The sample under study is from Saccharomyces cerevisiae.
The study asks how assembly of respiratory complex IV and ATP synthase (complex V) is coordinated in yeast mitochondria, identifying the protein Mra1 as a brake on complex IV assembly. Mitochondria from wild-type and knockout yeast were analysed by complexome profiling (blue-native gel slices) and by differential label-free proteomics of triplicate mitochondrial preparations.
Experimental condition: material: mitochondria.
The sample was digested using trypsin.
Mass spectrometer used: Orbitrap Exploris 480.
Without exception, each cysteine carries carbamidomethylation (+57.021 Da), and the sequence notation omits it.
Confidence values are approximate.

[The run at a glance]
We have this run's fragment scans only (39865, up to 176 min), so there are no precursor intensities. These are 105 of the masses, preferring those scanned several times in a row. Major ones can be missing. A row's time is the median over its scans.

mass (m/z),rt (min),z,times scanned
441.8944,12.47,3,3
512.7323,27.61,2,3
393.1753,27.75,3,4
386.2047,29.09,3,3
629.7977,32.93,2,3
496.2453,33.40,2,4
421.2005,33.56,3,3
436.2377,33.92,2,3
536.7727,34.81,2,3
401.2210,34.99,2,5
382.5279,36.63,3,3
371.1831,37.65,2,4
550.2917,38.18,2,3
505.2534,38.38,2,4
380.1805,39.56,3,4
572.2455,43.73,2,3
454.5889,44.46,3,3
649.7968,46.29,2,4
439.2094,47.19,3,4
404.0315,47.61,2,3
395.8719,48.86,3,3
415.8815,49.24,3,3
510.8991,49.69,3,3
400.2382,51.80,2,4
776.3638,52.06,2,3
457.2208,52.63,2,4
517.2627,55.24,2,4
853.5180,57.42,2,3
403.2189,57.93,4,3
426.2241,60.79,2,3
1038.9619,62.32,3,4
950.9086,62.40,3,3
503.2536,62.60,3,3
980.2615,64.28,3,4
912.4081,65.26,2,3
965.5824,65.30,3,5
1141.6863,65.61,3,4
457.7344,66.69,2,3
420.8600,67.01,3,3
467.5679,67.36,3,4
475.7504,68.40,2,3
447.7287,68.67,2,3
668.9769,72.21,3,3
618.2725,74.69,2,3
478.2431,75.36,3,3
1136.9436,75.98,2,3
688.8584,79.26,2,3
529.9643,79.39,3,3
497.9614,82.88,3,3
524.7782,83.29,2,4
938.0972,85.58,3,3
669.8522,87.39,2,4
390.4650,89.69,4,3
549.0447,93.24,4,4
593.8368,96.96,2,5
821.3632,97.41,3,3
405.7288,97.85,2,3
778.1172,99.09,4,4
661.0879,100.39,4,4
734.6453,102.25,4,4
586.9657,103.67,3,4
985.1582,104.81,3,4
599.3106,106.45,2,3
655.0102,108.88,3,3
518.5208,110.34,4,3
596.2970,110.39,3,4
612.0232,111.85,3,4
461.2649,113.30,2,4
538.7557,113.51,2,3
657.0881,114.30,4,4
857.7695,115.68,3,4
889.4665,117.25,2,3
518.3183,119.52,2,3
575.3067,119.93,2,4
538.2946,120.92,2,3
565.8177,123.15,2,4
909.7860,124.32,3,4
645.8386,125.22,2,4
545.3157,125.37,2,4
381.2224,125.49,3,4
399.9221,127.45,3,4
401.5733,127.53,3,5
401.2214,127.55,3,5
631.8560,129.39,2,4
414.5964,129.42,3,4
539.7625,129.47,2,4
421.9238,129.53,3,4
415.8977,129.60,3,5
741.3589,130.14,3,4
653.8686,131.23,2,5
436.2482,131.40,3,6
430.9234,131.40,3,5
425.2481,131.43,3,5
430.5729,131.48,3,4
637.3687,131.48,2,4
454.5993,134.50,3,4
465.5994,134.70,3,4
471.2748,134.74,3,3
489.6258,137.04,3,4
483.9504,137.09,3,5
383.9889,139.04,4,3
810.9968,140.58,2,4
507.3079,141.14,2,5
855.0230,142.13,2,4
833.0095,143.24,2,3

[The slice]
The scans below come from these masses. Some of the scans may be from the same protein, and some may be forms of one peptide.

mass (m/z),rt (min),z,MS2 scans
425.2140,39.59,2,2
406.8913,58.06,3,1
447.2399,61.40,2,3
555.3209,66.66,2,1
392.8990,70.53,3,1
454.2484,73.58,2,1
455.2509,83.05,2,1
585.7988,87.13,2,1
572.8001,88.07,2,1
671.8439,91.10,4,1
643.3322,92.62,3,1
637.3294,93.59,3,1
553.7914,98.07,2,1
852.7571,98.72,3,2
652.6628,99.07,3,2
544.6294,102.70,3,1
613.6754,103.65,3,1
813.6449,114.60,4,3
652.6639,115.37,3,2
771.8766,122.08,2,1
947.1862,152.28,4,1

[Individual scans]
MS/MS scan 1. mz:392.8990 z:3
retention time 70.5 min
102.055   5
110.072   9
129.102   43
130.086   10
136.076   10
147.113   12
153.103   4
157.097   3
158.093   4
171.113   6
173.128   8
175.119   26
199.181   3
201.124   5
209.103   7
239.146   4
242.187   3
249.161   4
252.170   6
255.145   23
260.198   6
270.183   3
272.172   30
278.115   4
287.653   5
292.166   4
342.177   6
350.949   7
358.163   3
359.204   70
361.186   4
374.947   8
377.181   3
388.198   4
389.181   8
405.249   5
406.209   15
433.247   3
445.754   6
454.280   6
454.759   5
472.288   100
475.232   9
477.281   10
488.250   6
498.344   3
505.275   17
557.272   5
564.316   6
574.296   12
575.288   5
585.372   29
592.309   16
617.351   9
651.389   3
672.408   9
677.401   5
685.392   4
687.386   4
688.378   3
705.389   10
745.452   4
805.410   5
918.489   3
Fragment matches: 175.119 is y1+; 272.172 is y2+; 359.204 is y3+; 472.288 is y4+; 585.372 is y5+; 672.408 is y6+; 292.166 is b2+; 406.209 is b3+; 505.275 is b4+; 592.309 is b5+; 705.389 is b6+; 158.093 is y1-NH3+; 255.145 is y2-NH3+; 342.177 is y3-NH3+; 454.280 is y4-H2O+; 388.198 is b3-H2O+; 389.181 is b3-NH3+; 488.250 is b4-NH3+; 574.296 is b5-H2O+; 575.288 is b5-NH3+; 287.653 is b5-H2O++; 687.386 is b6-H2O+; 477.281 is a4+; 564.316 is a5+; 677.401 is a6+; 173.128 is int SI-CO; 201.124 is int SI; 278.115 is int YN; 377.181 is int YNV; 136.076 is immonium Y
Rank 1: KYNVSIISPR 0.90
From: Rotenone-insensitive NADH-ubiquinone oxidoreductase, mitochondrial (NDI1, P32340)

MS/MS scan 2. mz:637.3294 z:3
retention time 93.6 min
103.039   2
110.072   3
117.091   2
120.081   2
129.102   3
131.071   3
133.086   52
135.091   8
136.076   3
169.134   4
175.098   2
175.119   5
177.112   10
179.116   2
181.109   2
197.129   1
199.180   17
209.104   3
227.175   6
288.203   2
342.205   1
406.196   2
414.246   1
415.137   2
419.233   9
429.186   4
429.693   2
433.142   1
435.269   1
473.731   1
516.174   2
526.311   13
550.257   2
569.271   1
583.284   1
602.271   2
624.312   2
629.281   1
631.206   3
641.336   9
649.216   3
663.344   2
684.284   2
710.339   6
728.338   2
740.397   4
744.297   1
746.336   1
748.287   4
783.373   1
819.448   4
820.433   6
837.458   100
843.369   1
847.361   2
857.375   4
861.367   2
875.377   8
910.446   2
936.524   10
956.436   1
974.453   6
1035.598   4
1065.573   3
Fragment matches: 175.119 is y1+; 288.203 is y2+; 526.311 is y4+; 641.336 is y5+; 740.397 is y6+; 837.458 is y7+; 419.233 is y7++; 936.524 is y8+; 1035.598 is y9+; 227.175 is b2+; 342.205 is b3+; 728.338 is b7+; 875.377 is b8+; 974.453 is b9+; 624.312 is y5-NH3+; 819.448 is y7-H2O+; 820.433 is y7-NH3+; 710.339 is b7-H2O+; 857.375 is b8-H2O+; 910.446 is b9-CH4SO+; 956.436 is b9-H2O+; 199.180 is a2+; 169.134 is int VP-CO; 197.129 is int VP; 433.142 is int D[Dehydrated]TSM[Oxidation]; 663.344 is int PVDTHI; 110.072 is immonium H
Rank 1: LLDTD[Dehydrated]TSM[Oxidation]VVPVDTHIR 0.30; LLDT[Dehydrated]DTSM[Oxidation]VVPVDTHIR 0.20; LLDTDT[Dehydrated]SM[Oxidation]VVPVDTHIR 0.20; LLDTDTS[Dehydrated]M[Oxidation]VVPVDTHIR 0.15
From: Cytochrome c oxidase subunit 2 (COX2, P00410)

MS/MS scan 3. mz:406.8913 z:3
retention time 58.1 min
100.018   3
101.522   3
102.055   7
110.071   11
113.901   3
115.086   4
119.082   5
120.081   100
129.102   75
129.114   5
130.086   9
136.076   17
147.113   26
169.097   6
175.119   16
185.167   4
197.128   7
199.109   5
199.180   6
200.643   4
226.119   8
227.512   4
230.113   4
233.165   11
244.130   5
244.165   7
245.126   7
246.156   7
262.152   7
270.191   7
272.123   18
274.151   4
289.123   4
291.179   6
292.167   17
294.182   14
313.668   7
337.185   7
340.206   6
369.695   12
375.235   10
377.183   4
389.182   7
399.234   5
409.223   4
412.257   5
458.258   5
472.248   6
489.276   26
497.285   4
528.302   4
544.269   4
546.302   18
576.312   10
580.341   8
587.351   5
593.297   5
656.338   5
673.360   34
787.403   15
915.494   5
Fragment matches: 175.119 is y1+; 262.152 is y2+; 375.235 is y3+; 489.276 is y4+; 576.312 is y5+; 673.360 is y6+; 337.185 is y6++; 787.403 is y7+; 915.494 is y8+; 458.258 is y8++; 546.302 is b5+; 245.126 is y2-NH3+; 472.248 is y4-NH3+; 656.338 is y6-NH3+; 528.302 is b5-H2O+; 313.668 is b6-NH3++; 399.234 is int GVKN; 120.081 is immonium F; 129.114 is immonium R
Rank 1: FGVKNPSNLSR 0.99
From: Mitochondrial inner membrane protease subunit 2 (IMP2, P46972)

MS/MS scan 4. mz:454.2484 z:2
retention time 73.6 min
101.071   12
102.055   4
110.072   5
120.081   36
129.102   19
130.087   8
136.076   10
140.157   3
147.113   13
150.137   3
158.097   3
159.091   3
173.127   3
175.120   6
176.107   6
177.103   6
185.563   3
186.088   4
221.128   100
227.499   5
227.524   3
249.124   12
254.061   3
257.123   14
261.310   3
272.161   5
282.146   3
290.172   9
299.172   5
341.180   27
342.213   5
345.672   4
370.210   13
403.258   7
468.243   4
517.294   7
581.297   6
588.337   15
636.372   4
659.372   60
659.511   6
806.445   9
Fragment matches: 147.113 is y1+; 290.172 is y2+; 403.258 is y3+; 517.294 is y4+; 588.337 is y5+; 659.372 is y6+; 806.445 is y7+; 249.124 is b2+; 129.102 is y1-H2O+; 130.087 is y1-NH3+; 272.161 is y2-H2O+; 221.128 is a2+; 186.088 is int AN; 257.123 is int AAN; 299.172 is int ANL; 370.210 is int AANL; 120.081 is immonium F
Rank 1: TFAANLE[Methyl]K 0.90
From: Rotenone-insensitive NADH-ubiquinone oxidoreductase, mitochondrial (NDI1, P32340)

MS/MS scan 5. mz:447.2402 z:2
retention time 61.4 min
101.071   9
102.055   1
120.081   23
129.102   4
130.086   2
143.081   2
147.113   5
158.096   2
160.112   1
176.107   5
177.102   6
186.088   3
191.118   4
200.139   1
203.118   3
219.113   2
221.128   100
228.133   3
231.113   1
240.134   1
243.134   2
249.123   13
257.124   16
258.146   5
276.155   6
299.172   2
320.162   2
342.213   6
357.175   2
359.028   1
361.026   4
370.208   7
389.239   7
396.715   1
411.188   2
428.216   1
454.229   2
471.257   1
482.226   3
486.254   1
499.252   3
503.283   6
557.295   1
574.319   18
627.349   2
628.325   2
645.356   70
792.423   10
Relative to scan 4, the neutral mass is about 14.02 Da lighter. Recurring here: scan 4's b2+ and y1+. Shifted by that mass: scan 4's y2+ to 276.155, y3+ to 389.239, y4+ to 503.283, y5+ to 574.319, y6+ to 645.356.
Fragment matches: 147.113 is y1+; 276.155 is y2+; 389.239 is y3+; 503.283 is y4+; 574.319 is y5+; 645.356 is y6+; 792.423 is y7+; 396.715 is y7++; 249.123 is b2+; 320.162 is b3+; 129.102 is y1-H2O+; 130.086 is y1-NH3+; 258.146 is y2-H2O+; 486.254 is y4-NH3+; 557.295 is y5-NH3+; 627.349 is y6-H2O+; 628.325 is y6-NH3+; 231.113 is b2-H2O+; 221.128 is a2+; 143.081 is int AA; 186.088 is int AN; 191.118 is int FA-CO; 200.139 is int NL-CO; 219.113 is int FA; 228.133 is int NL; 243.134 is int LE; 257.124 is int AAN; 299.172 is int ANL; 357.175 is int NLE; 370.208 is int AANL; 428.216 is int ANLE; 102.055 is immonium E; 120.081 is immonium F
Rank 1: TFAANLEK 0.99
From: Rotenone-insensitive NADH-ubiquinone oxidoreductase, mitochondrial (NDI1, P32340)

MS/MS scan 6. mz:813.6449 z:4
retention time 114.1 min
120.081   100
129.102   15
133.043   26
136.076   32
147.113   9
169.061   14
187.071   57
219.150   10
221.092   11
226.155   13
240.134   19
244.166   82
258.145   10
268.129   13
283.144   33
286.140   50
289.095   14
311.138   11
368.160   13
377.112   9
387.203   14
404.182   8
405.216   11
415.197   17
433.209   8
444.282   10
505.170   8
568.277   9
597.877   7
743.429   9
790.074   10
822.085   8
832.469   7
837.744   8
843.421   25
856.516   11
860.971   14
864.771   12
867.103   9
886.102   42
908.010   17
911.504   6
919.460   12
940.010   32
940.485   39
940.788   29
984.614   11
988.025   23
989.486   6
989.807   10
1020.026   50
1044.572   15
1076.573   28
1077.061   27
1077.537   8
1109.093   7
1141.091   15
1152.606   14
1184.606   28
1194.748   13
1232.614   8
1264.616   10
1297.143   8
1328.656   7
Fragment matches: 147.113 is y1+; 244.166 is y2+; 444.282 is y4+; 743.429 is y7+; 856.516 is y8+; 984.614 is y9+; 1194.748 is y11+; 597.877 is y11++; 832.469 is y15++; 860.971 is y16++; 911.504 is y17++; 940.010 is y18++; 1020.026 is y19++; 1076.573 is y20++; 1141.091 is y21++; 1184.606 is y22++; 790.074 is y22+++; 1264.616 is y23++; 843.421 is y23+++; 867.103 is y24+++; 1328.656 is y25++; 886.102 is y25+++; 989.486 is y27+++; 187.071 is b2+; 286.140 is b3+; 433.209 is b4+; 129.102 is y1-H2O+; 226.155 is y2-H2O+; 908.010 is y18-CH4SO++; 988.025 is y19-CH4SO++; 1044.572 is y20-CH4SO++; 1109.093 is y21-CH4SO++; 1152.606 is y22-CH4SO++; 1232.614 is y23-CH4SO++; 169.061 is b2-H2O+; 268.129 is b3-H2O+; 415.197 is b4-H2O+; 258.145 is a3+; 405.216 is a4+; 221.092 is int YG; 283.144 is int FY-CO; 289.095 is int GAC; 311.138 is int FY; 368.160 is int FYG; 377.112 is int CSE; 120.081 is immonium F; 133.043 is immonium C(cam); 136.076 is immonium Y
Rank 1: EGVFYGACSELCGTGHANM[Oxidation]PIKIEAVSLPK 0.99
From: Cytochrome c oxidase subunit 2 (COX2, P00410)

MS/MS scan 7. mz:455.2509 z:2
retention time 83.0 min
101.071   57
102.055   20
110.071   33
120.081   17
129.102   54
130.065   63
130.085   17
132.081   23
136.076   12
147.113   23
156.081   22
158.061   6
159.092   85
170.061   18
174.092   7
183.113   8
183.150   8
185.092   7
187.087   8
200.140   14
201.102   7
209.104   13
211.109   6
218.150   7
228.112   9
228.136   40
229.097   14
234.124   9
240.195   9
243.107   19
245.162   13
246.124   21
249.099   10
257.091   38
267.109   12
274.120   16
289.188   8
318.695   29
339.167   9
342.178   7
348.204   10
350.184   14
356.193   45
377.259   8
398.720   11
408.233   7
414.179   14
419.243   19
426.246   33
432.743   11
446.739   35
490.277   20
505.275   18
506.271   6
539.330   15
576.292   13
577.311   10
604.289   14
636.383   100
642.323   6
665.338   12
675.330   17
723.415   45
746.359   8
Fragment matches: 147.113 is y1+; 218.150 is y2+; 289.188 is y3+; 426.246 is y4+; 539.330 is y5+; 636.383 is y6+; 318.695 is y6++; 723.415 is y7+; 274.120 is b2+; 129.102 is y1-H2O+; 130.085 is y1-NH3+; 200.140 is y2-H2O+; 408.233 is y4-H2O+; 246.124 is a2+; 446.739 is parent-NH3++; 348.204 is int PLH; 419.243 is int PLHA; 490.277 is int PLHAA; 110.071 is immonium H; 159.092 is immonium W
Rank 1: WSPLHAAK 0.99
From: Large ribosomal subunit protein mL43 (MRPL51, Q06090)

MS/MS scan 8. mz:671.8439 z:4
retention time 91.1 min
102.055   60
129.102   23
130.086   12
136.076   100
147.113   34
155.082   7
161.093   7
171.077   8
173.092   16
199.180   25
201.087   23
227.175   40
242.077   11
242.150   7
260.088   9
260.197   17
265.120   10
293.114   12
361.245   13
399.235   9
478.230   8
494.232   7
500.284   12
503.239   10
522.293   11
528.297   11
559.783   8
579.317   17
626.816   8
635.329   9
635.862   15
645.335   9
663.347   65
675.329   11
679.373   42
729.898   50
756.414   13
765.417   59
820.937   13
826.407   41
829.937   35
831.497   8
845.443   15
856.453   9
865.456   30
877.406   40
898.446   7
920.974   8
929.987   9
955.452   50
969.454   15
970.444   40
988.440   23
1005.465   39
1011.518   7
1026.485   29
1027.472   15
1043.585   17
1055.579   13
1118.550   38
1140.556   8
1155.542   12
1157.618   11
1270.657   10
Fragment matches: 147.113 is y1+; 260.197 is y2+; 361.245 is y3+; 831.497 is y7+; 1043.585 is y9+; 522.293 is y9++; 1157.618 is y10+; 579.317 is y10++; 635.862 is y11++; 679.373 is y12++; 729.898 is y13++; 765.417 is y14++; 829.937 is y15++; 865.456 is y16++; 929.987 is y17++; 1011.518 is y18++; 399.235 is b4+; 500.284 is b5+; 663.347 is b6+; 826.407 is b7+; 955.452 is b8+; 478.230 is b8++; 1026.485 is b9+; 1155.542 is b10+; 129.102 is y1-H2O+; 130.086 is y1-NH3+; 756.414 is y14-H2O++; 820.937 is y15-H2O++; 856.453 is y16-H2O++; 920.974 is y17-H2O++; 645.335 is b6-H2O+; 155.082 is int AT-H2O; 173.092 is int AT; 201.087 is int EA; 265.120 is int TY; 293.114 is int YE; 102.055 is immonium E; 136.076 is immonium Y
Rank 1: KGNVTYYEAEATSINPDRNTVTIK 0.99
From: Rotenone-insensitive NADH-ubiquinone oxidoreductase, mitochondrial (NDI1, P32340)

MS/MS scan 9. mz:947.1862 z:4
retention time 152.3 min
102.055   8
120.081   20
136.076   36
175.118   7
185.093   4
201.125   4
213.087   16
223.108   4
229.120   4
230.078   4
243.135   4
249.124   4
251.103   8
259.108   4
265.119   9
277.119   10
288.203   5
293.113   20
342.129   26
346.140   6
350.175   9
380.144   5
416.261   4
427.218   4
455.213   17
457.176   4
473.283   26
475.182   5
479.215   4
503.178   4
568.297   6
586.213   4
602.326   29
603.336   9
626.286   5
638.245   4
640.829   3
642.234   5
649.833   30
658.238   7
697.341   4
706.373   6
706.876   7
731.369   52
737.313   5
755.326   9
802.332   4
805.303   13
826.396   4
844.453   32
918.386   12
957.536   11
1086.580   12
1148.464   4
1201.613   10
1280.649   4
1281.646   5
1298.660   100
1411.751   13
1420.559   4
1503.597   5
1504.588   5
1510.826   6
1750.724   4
Fragment matches: 175.118 is y1+; 288.203 is y2+; 416.261 is y3+; 473.283 is y4+; 602.326 is y5+; 731.369 is y6+; 844.453 is y7+; 957.536 is y8+; 1086.580 is y9+; 1201.613 is y10+; 1298.660 is y11+; 649.833 is y11++; 1411.751 is y12+; 706.373 is y12++; 293.113 is b2+; 658.238 is b5+; 805.303 is b6+; 918.386 is b7+; 1420.559 is b12+; 1280.649 is y11-H2O+; 640.829 is y11-H2O++; 1503.597 is b13-H2O+; 1504.588 is b13-NH3+; 265.119 is a2+; 185.093 is int PD-CO; 201.125 is int TV; 213.087 is int PD; 223.108 is int YS-CO; 229.120 is int VE; 230.078 is int ND; 243.135 is int EL; 249.124 is int EF-CO; 251.103 is int YS; 259.108 is int EF-H2O; 277.119 is int EF; 342.129 is int PDE; 380.144 is int EYS; 455.213 is int IPDE; 479.215 is int ESYV; 568.297 is int PDELL; 697.341 is int PDELLE; 102.055 is immonium E; 120.081 is immonium F; 136.076 is immonium Y; 706.876 is y12++ 13C; 1281.646 is y11-H2O+ 13C
Rank 1: YEYSDFINDSGETVEFESYVIPDELLEEGQLR 0.99
From: Cytochrome c oxidase subunit 2 (COX2, P00410)

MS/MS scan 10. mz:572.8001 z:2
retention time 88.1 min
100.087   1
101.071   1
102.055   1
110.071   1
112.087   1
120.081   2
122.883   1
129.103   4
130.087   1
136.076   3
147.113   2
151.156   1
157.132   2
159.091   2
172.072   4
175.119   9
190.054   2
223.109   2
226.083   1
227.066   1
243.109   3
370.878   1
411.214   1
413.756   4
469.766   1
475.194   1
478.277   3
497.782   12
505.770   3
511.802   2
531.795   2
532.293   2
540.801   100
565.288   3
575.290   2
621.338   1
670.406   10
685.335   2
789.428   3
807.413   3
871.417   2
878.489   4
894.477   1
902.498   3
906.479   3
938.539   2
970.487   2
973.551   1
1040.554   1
Fragment matches: 175.119 is y1+; 670.406 is y5+; 413.756 is y6++; 478.277 is y7++; 190.054 is b1+; 475.194 is b3+; 685.335 is b5+; 871.417 is b6+; 970.487 is b7+; 469.766 is y7-NH3++; 621.338 is b5-CH4SO+; 807.413 is b6-CH4SO+; 906.479 is b7-CH4SO+; 540.801 is parent-CH4SO++; 102.055 is immonium E; 112.087 is immonium R-NH3; 159.091 is immonium W
Rank 1: [Acetyl]-M[Oxidation]ERPLWVR 0.99
From: Assembly factor CBP4 (CBP4, P37267)

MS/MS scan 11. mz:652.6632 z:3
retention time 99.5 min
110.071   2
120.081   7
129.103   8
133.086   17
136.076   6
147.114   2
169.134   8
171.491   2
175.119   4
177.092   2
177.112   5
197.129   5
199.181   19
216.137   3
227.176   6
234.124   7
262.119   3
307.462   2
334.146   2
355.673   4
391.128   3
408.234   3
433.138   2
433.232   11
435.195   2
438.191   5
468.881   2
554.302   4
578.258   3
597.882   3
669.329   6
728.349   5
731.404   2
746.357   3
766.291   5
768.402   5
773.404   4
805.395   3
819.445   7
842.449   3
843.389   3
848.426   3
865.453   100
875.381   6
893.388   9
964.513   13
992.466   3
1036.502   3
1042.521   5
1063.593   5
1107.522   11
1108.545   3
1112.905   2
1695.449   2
Fragment matches: 175.119 is y1+; 554.302 is y4+; 669.329 is y5+; 768.402 is y6+; 865.453 is y7+; 433.232 is y7++; 964.513 is y8+; 1063.593 is y9+; 227.176 is b2+; 746.357 is b7+; 893.388 is b8+; 992.466 is b9+; 408.234 is y3-NH3+; 848.426 is y7-NH3+; 728.349 is b7-H2O+; 875.381 is b8-H2O+; 199.181 is a2+; 169.134 is int VP-CO; 197.129 is int VP; 334.146 is int SM[Oxidation]V; 435.195 is int TSM[Oxidation]V; 578.258 is int PVDT[Formyl]H; 110.071 is immonium H
Rank 1: LLDTDTSM[Oxidation]VVPVDT[Formyl]HIR 0.90
From: Cytochrome c oxidase subunit 2 (COX2, P00410)

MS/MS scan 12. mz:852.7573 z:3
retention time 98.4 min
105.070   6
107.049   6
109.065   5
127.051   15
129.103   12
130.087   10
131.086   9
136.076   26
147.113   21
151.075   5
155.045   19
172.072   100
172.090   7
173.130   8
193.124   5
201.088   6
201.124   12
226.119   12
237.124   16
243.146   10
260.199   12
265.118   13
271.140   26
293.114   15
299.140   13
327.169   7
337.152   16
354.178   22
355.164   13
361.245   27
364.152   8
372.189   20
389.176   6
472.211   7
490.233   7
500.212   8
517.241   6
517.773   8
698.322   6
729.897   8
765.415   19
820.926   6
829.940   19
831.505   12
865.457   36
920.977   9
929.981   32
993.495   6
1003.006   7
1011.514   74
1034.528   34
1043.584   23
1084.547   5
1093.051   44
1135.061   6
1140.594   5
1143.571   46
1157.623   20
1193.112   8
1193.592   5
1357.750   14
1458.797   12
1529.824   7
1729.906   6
Against scan 8, the neutral mass is about 128.10 Da lighter. The peaks in common include scan 8's y9+, y10+, y13++, y14++, y15++, y16++, y17++ and y18++. Shifted by that mass: that scan's b4+ to 271.140 (b3+ here), b5+ to 372.189 (b4+ here), b7+ to 698.322 (b6+ here).
Fragment matches: 147.113 is y1+; 260.199 is y2+; 361.245 is y3+; 831.505 is y7+; 1043.584 is y9+; 1157.623 is y10+; 1357.750 is y12+; 1458.797 is y13+; 729.897 is y13++; 1529.824 is y14+; 765.415 is y14++; 829.940 is y15++; 1729.906 is y16+; 865.457 is y16++; 929.981 is y17++; 1011.514 is y18++; 1093.051 is y19++; 1143.571 is y20++; 1193.112 is y21++; 172.072 is b2+; 271.140 is b3+; 372.189 is b4+; 698.322 is b6+; 129.103 is y1-H2O+; 130.087 is y1-NH3+; 1140.594 is y10-NH3+; 820.926 is y15-H2O++; 920.977 is y17-H2O++; 1003.006 is y18-NH3++; 1084.547 is y19-NH3++; 1135.061 is y20-NH3++; 155.045 is b2-NH3+; 354.178 is b4-H2O+; 355.164 is b4-NH3+; 517.241 is b5-H2O+; 243.146 is a3+; 173.130 is int VT-CO; 201.088 is int EA; 201.124 is int VT; 237.124 is int TY-CO; 265.118 is int TY; 293.114 is int YE; 364.152 is int YEA; 136.076 is immonium Y
Rank 1: GNVTYYEAEATSINPDRNTVTIK 0.99
From: Rotenone-insensitive NADH-ubiquinone oxidoreductase, mitochondrial (NDI1, P32340)

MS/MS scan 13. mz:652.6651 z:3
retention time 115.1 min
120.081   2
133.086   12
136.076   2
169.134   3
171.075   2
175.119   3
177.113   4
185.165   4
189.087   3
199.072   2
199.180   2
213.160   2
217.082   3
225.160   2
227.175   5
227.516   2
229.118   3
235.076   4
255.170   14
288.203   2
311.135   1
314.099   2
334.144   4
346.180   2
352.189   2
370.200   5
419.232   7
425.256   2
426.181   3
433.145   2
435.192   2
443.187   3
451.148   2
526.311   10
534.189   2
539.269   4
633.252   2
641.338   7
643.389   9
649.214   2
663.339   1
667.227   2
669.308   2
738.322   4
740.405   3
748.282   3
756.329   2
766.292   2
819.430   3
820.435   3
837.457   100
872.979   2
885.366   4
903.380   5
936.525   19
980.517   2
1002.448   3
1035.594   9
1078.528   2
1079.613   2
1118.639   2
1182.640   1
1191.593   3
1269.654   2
Fragment matches: 175.119 is y1+; 288.203 is y2+; 526.311 is y4+; 641.338 is y5+; 740.405 is y6+; 837.457 is y7+; 419.232 is y7++; 936.525 is y8+; 1035.594 is y9+; 1182.640 is y10+; 1269.654 is y11+; 255.170 is b2+; 370.200 is b3+; 820.435 is y7-NH3+; 1118.639 is y10-CH4SO+; 352.189 is b3-H2O+; 669.308 is b6-H2O+; 903.380 is b8-H2O+; 1002.448 is b9-H2O+; 227.175 is a2+; 171.075 is int TS-H2O; 189.087 is int TS; 199.072 is int DT-H2O; 217.082 is int DT; 229.118 is int LD; 235.076 is int SM[Oxidation]; 334.144 is int SM[Oxidation]V; 346.180 is int M[Oxidation]VV; 435.192 is int TSM[Oxidation]V; 451.148 is int DTSM[Oxidation]
Rank 1: [Formyl]-LLDTDTSM[Oxidation]VVPVDTHIR 0.85
From: Cytochrome c oxidase subunit 2 (COX2, P00410)

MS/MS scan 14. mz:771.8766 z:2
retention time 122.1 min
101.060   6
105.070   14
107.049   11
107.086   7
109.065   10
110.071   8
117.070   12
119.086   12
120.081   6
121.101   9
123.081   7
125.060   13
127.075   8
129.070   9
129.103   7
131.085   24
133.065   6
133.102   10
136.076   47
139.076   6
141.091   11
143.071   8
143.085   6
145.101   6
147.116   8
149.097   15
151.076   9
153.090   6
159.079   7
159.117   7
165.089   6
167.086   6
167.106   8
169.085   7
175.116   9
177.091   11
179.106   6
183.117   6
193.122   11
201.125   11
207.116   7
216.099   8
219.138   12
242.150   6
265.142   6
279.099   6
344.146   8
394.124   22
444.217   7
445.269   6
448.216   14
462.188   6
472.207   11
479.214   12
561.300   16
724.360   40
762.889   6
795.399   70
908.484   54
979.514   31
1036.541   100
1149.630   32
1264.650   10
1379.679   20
Fragment matches: 175.116 is y1+; 448.216 is y4+; 561.300 is y5+; 724.360 is y6+; 795.399 is y7+; 908.484 is y8+; 979.514 is y9+; 1036.541 is y10+; 1149.630 is y11+; 1264.650 is y12+; 1379.679 is y13+; 279.099 is b2+; 394.124 is b3+; 242.150 is int LGA; 344.146 is int N[Deamidated]DL; 136.076 is immonium Y
Rank 1: YN[Deamidated]DLGALAYLGSER 0.99
From: Rotenone-insensitive NADH-ubiquinone oxidoreductase, mitochondrial (NDI1, P32340)

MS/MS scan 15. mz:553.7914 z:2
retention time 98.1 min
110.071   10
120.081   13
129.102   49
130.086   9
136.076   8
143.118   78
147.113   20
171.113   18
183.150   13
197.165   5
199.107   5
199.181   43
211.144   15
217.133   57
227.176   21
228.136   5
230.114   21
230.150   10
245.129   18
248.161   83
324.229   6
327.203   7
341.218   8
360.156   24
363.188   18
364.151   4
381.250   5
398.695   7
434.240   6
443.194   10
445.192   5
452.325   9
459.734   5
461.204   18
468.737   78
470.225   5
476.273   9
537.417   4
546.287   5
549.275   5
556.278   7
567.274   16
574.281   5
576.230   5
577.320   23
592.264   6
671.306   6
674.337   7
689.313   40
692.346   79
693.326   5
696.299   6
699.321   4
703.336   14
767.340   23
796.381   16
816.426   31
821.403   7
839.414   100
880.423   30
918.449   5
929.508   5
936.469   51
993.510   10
Fragment matches: 147.113 is y1+; 248.161 is y2+; 363.188 is y3+; 476.273 is y4+; 577.320 is y5+; 692.346 is y6+; 839.414 is y7+; 936.469 is y8+; 468.737 is y8++; 171.113 is b2+; 129.102 is y1-H2O+; 130.086 is y1-NH3+; 230.150 is y2-H2O+; 674.337 is y6-H2O+; 821.403 is y7-H2O+; 918.449 is y8-H2O+; 459.734 is y8-H2O++; 143.118 is a2+; 183.150 is int LP-CO; 211.144 is int LP; 217.133 is int PF-CO; 245.129 is int PF; 360.156 is int PFD; 364.151 is int FDT; 445.192 is int DTID; 461.204 is int PFDT; 689.313 is int PFDTID; 120.081 is immonium F
Rank 1: GLPFDTIDTK 0.99
From: Mitochondrial inner membrane protease subunit 2 (IMP2, P46972)
Probable co-eluting peptide: ILIAM[Oxidation]DWTK/2 at m/z 553.80, with 227.176 is b2+; 434.240 is y3+; 696.299 is y5+; 767.340 is y6+; 880.423 is y7+; 993.510 is y8+

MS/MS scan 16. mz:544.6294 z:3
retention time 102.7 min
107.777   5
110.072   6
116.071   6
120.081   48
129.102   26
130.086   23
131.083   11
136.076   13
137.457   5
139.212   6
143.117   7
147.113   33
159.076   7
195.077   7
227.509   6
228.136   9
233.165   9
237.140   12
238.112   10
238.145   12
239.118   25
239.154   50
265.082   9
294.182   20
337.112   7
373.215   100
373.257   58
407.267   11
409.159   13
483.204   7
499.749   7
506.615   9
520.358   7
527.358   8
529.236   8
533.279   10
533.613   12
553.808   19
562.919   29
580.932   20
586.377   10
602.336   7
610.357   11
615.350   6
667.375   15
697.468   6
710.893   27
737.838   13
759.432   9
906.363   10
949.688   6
Fragment matches: 147.113 is y1+; 294.182 is y2+; 407.267 is y3+; 520.358 is y4+; 553.808 is y9++; 610.357 is y10++; 667.375 is y11++; 710.893 is y12++; 759.432 is y13++; 506.615 is y13+++; 129.102 is y1-H2O+; 130.086 is y1-NH3+; 195.077 is b2-NH3+; 120.081 is immonium F
Rank 1: NPSNLSRDDIILFK 0.99
From: Mitochondrial inner membrane protease subunit 2 (IMP2, P46972)

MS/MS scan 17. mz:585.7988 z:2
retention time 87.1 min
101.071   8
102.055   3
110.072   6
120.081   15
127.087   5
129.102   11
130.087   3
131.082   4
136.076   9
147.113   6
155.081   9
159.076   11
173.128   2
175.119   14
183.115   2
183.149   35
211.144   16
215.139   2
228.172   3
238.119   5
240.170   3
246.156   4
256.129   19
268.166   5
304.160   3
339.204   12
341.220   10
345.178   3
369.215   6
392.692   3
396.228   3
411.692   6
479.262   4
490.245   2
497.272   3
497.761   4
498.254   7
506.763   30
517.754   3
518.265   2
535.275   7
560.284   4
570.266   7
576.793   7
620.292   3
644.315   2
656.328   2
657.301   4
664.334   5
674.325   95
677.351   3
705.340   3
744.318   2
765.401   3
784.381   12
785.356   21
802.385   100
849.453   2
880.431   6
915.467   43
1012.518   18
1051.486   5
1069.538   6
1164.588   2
Fragment matches: 175.119 is y1+; 304.160 is y2+; 490.245 is y3+; 674.325 is y5+; 802.385 is y6+; 915.467 is y7+; 1012.518 is y8+; 506.763 is y8++; 1069.538 is y9+; 535.275 is y9++; 159.076 is b2+; 256.129 is b3+; 369.215 is b4+; 497.272 is b5+; 570.266 is y4-NH3+; 657.301 is y5-NH3+; 784.381 is y6-H2O+; 785.356 is y6-NH3+; 392.692 is y6-H2O++; 497.761 is y8-H2O++; 498.254 is y8-NH3++; 238.119 is b3-H2O+; 479.262 is b5-H2O+; 664.334 is b7-NH3+; 131.082 is a2+; 341.220 is a4+; 576.793 is parent-H2O++; 127.087 is int GP-CO; 155.081 is int GP; 183.149 is int PL-CO; 211.144 is int PL; 268.166 is int GPL; 339.204 is int PLQ; 101.071 is immonium Q; 102.055 is immonium E
Rank 1: TGPLQSPWER 0.99
From: Assembly factor CBP4 (CBP4, P37267)

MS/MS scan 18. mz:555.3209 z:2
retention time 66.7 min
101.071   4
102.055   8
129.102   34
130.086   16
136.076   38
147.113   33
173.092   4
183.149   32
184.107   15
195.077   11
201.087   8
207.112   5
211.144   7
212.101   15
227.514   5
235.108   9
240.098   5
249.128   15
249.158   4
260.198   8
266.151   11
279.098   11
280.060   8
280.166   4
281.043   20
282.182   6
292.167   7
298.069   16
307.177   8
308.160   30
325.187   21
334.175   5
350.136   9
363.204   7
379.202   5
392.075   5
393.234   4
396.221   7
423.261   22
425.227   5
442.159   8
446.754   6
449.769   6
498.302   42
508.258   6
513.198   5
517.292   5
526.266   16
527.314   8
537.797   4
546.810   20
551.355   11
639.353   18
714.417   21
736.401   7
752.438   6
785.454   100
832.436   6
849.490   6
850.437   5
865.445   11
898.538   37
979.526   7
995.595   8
Fragment matches: 147.113 is y1+; 260.198 is y2+; 423.261 is y3+; 551.355 is y4+; 714.417 is y5+; 785.454 is y6+; 393.234 is y6++; 898.538 is y7+; 449.769 is y7++; 995.595 is y8+; 498.302 is y8++; 212.101 is b2+; 325.187 is b3+; 396.221 is b4+; 850.437 is b7+; 129.102 is y1-H2O+; 130.086 is y1-NH3+; 195.077 is b2-NH3+; 307.177 is b3-H2O+; 308.160 is b3-NH3+; 379.202 is b4-NH3+; 832.436 is b7-H2O+; 184.107 is a2+; 546.810 is parent-NH3++; 183.149 is int PI-CO; 207.112 is int AY-CO; 211.144 is int PI; 235.108 is int AY; 282.182 is int PIA; 292.167 is int YK; 363.204 is int AYK; 526.266 is int AYKY; 736.401 is int PIAYKY; 136.076 is immonium Y
Rank 1: NPIAYKYIK 0.99
From: Cytochrome c oxidase subunit 2 (COX2, P00410)

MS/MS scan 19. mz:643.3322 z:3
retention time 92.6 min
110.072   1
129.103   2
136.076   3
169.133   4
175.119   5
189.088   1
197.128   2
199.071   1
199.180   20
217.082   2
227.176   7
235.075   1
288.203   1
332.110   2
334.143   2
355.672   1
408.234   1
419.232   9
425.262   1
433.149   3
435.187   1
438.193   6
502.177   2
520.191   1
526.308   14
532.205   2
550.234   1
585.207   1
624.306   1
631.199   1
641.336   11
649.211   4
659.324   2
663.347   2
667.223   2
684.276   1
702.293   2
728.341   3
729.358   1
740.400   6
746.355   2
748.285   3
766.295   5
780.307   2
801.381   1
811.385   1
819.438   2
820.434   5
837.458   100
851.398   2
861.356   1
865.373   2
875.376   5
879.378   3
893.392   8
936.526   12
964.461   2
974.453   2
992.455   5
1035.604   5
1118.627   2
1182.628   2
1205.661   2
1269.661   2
Relative to scan 11, this peptide measures about 27.99 Da lighter. The peaks in common include that scan's b2+, b7+, b8+, b9+ and y1+. Moved by the same mass, divided by the ion's charge: scan 11's y4+ to 526.308, y5+ to 641.336, y6+ to 740.400, y7+ to 837.458, y7++ to 419.232.
Fragment matches: 175.119 is y1+; 288.203 is y2+; 425.262 is y3+; 526.308 is y4+; 641.336 is y5+; 740.400 is y6+; 837.458 is y7+; 419.232 is y7++; 936.526 is y8+; 1182.628 is y10+; 1269.661 is y11+; 227.176 is b2+; 659.324 is b6+; 746.355 is b7+; 893.392 is b8+; 992.455 is b9+; 408.234 is y3-NH3+; 624.306 is y5-NH3+; 820.434 is y7-NH3+; 1118.627 is y10-CH4SO+; 1205.661 is y11-CH4SO+; 728.341 is b7-H2O+; 875.376 is b8-H2O+; 974.453 is b9-H2O+; 199.180 is a2+; 964.461 is a9+; 169.133 is int VP-CO; 189.088 is int TS; 197.128 is int VP; 199.071 is int DT-H2O; 217.082 is int DT; 235.075 is int SM[Oxidation]; 332.110 is int DTD; 334.143 is int SM[Oxidation]V; 435.187 is int TSM[Oxidation]V; 663.347 is int PVDTHI; 110.072 is immonium H
Rank 1: LLDTDTSM[Oxidation]VVPVDTHIR 0.99
From: Cytochrome c oxidase subunit 2 (COX2, P00410)

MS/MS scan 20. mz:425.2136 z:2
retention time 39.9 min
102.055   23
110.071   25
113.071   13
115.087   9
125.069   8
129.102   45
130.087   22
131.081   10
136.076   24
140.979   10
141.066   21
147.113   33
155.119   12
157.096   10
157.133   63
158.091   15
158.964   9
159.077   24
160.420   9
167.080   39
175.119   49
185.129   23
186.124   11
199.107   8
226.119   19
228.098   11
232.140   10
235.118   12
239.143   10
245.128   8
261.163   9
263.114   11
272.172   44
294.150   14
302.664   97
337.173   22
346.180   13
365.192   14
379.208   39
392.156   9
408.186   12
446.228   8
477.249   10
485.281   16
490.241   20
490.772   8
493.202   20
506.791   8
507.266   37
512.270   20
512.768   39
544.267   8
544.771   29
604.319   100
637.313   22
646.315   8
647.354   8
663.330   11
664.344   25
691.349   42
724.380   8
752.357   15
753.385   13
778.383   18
Fragment matches: 175.119 is y1+; 232.140 is y2+; 379.208 is y3+; 507.266 is y4+; 604.319 is y5+; 302.664 is y5++; 691.349 is y6+; 346.180 is y6++; 778.383 is y7+; 159.077 is b2+; 158.091 is y1-NH3+; 490.241 is y4-NH3+; 294.150 is y5-NH3++; 337.173 is y6-H2O++; 141.066 is b2-H2O+; 228.098 is b3-H2O+; 131.081 is a2+
Rank 1: ASSPQFGR 0.99
From: Mitochondrial intermembrane space import and assembly protein 40 (MIA40, P36046)

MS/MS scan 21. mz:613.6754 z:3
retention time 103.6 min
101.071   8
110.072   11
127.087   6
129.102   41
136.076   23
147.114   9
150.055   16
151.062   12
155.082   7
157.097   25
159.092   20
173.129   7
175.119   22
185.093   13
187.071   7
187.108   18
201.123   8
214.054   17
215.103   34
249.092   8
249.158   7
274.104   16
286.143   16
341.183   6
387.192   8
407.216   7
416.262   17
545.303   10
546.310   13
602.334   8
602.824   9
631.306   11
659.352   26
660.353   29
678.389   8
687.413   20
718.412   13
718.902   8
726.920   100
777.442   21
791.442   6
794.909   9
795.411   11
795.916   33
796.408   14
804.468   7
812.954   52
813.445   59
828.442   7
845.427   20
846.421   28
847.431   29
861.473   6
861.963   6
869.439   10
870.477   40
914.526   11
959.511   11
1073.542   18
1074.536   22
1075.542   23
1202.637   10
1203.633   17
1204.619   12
Fragment matches: 175.119 is y1+; 416.262 is y3+; 687.413 is y6+; 678.389 is y12++; 726.920 is y13++; 777.442 is y14++; 812.954 is y15++; 870.477 is y16++; 215.103 is b2+; 286.143 is b3+; 387.192 is b4+; 718.412 is y13-NH3++; 861.473 is y16-H2O++; 861.963 is y16-NH3++; 187.108 is a2+; 101.071 is immonium Q
Rank 1: VDATPGRLN[Deamidated]QVSALIQR 0.70; VDATPGRLNQ[Deamidated]VSALIQR 0.25
From: Cytochrome c oxidase subunit 2 (COX2, P00410)

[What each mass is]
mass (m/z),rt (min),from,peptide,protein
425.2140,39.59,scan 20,ASSPQFGR,MIA40
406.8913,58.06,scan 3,FGVKNPSNLSR,IMP2
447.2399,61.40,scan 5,TFAANLEK,NDI1
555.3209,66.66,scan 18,NPIAYKYIK,COX2
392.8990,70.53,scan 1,KYNVSIISPR,NDI1
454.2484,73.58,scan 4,TFAANLE[Methyl]K,NDI1
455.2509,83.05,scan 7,WSPLHAAK,MRPL51
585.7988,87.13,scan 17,TGPLQSPWER,CBP4
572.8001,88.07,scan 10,[Acetyl]-M[Oxidation]ERPLWVR,CBP4
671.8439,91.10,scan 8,KGNVTYYEAEATSINPDRNTVTIK,NDI1
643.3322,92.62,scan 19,LLDTDTSM[Oxidation]VVPVDTHIR,COX2
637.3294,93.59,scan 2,LLDTD[Dehydrated]TSM[Oxidation]VVPVDTHIR (site uncertain),COX2
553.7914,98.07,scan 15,GLPFDTIDTK,IMP2
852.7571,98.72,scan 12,GNVTYYEAEATSINPDRNTVTIK,NDI1
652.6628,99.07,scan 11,LLDTDTSM[Oxidation]VVPVDT[Formyl]HIR,COX2
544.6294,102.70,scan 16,NPSNLSRDDIILFK,IMP2
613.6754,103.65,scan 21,VDATPGRLN[Deamidated]QVSALIQR (site uncertain),COX2
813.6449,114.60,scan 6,EGVFYGACSELCGTGHANM[Oxidation]PIKIEAVSLPK,COX2
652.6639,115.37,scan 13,[Formyl]-LLDTDTSM[Oxidation]VVPVDTHIR,COX2
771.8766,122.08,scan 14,YN[Deamidated]DLGALAYLGSER,NDI1
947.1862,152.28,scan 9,YEYSDFINDSGETVEFESYVIPDELLEEGQLR,COX2

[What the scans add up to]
- Scans 1, 4, 5, 8, 12 and 14: 5 peptides of Rotenone-insensitive NADH-ubiquinone oxidoreductase, mitochondrial (NDI1, P32340). These scans cover residues 76-85, 119-142, 207-214 and 441-454 of its 513 residues.
- Scans 2, 6, 9, 11, 13, 18, 19 and 21: 5 peptides of Cytochrome c oxidase subunit 2 (COX2, P00410). These scans cover residues 68-76, 128-176 and 197-243 of its 251 residues.
- Scans 3, 15 and 16: 3 peptides of Mitochondrial inner membrane protease subunit 2 (IMP2, P46972). These scans cover residues 63-80 and 95-104 of its 177 residues.
- Scans 10 and 17: 2 peptides of Assembly factor CBP4 (CBP4, P37267). These scans cover residues 1-8 and 80-89 of its 147 residues.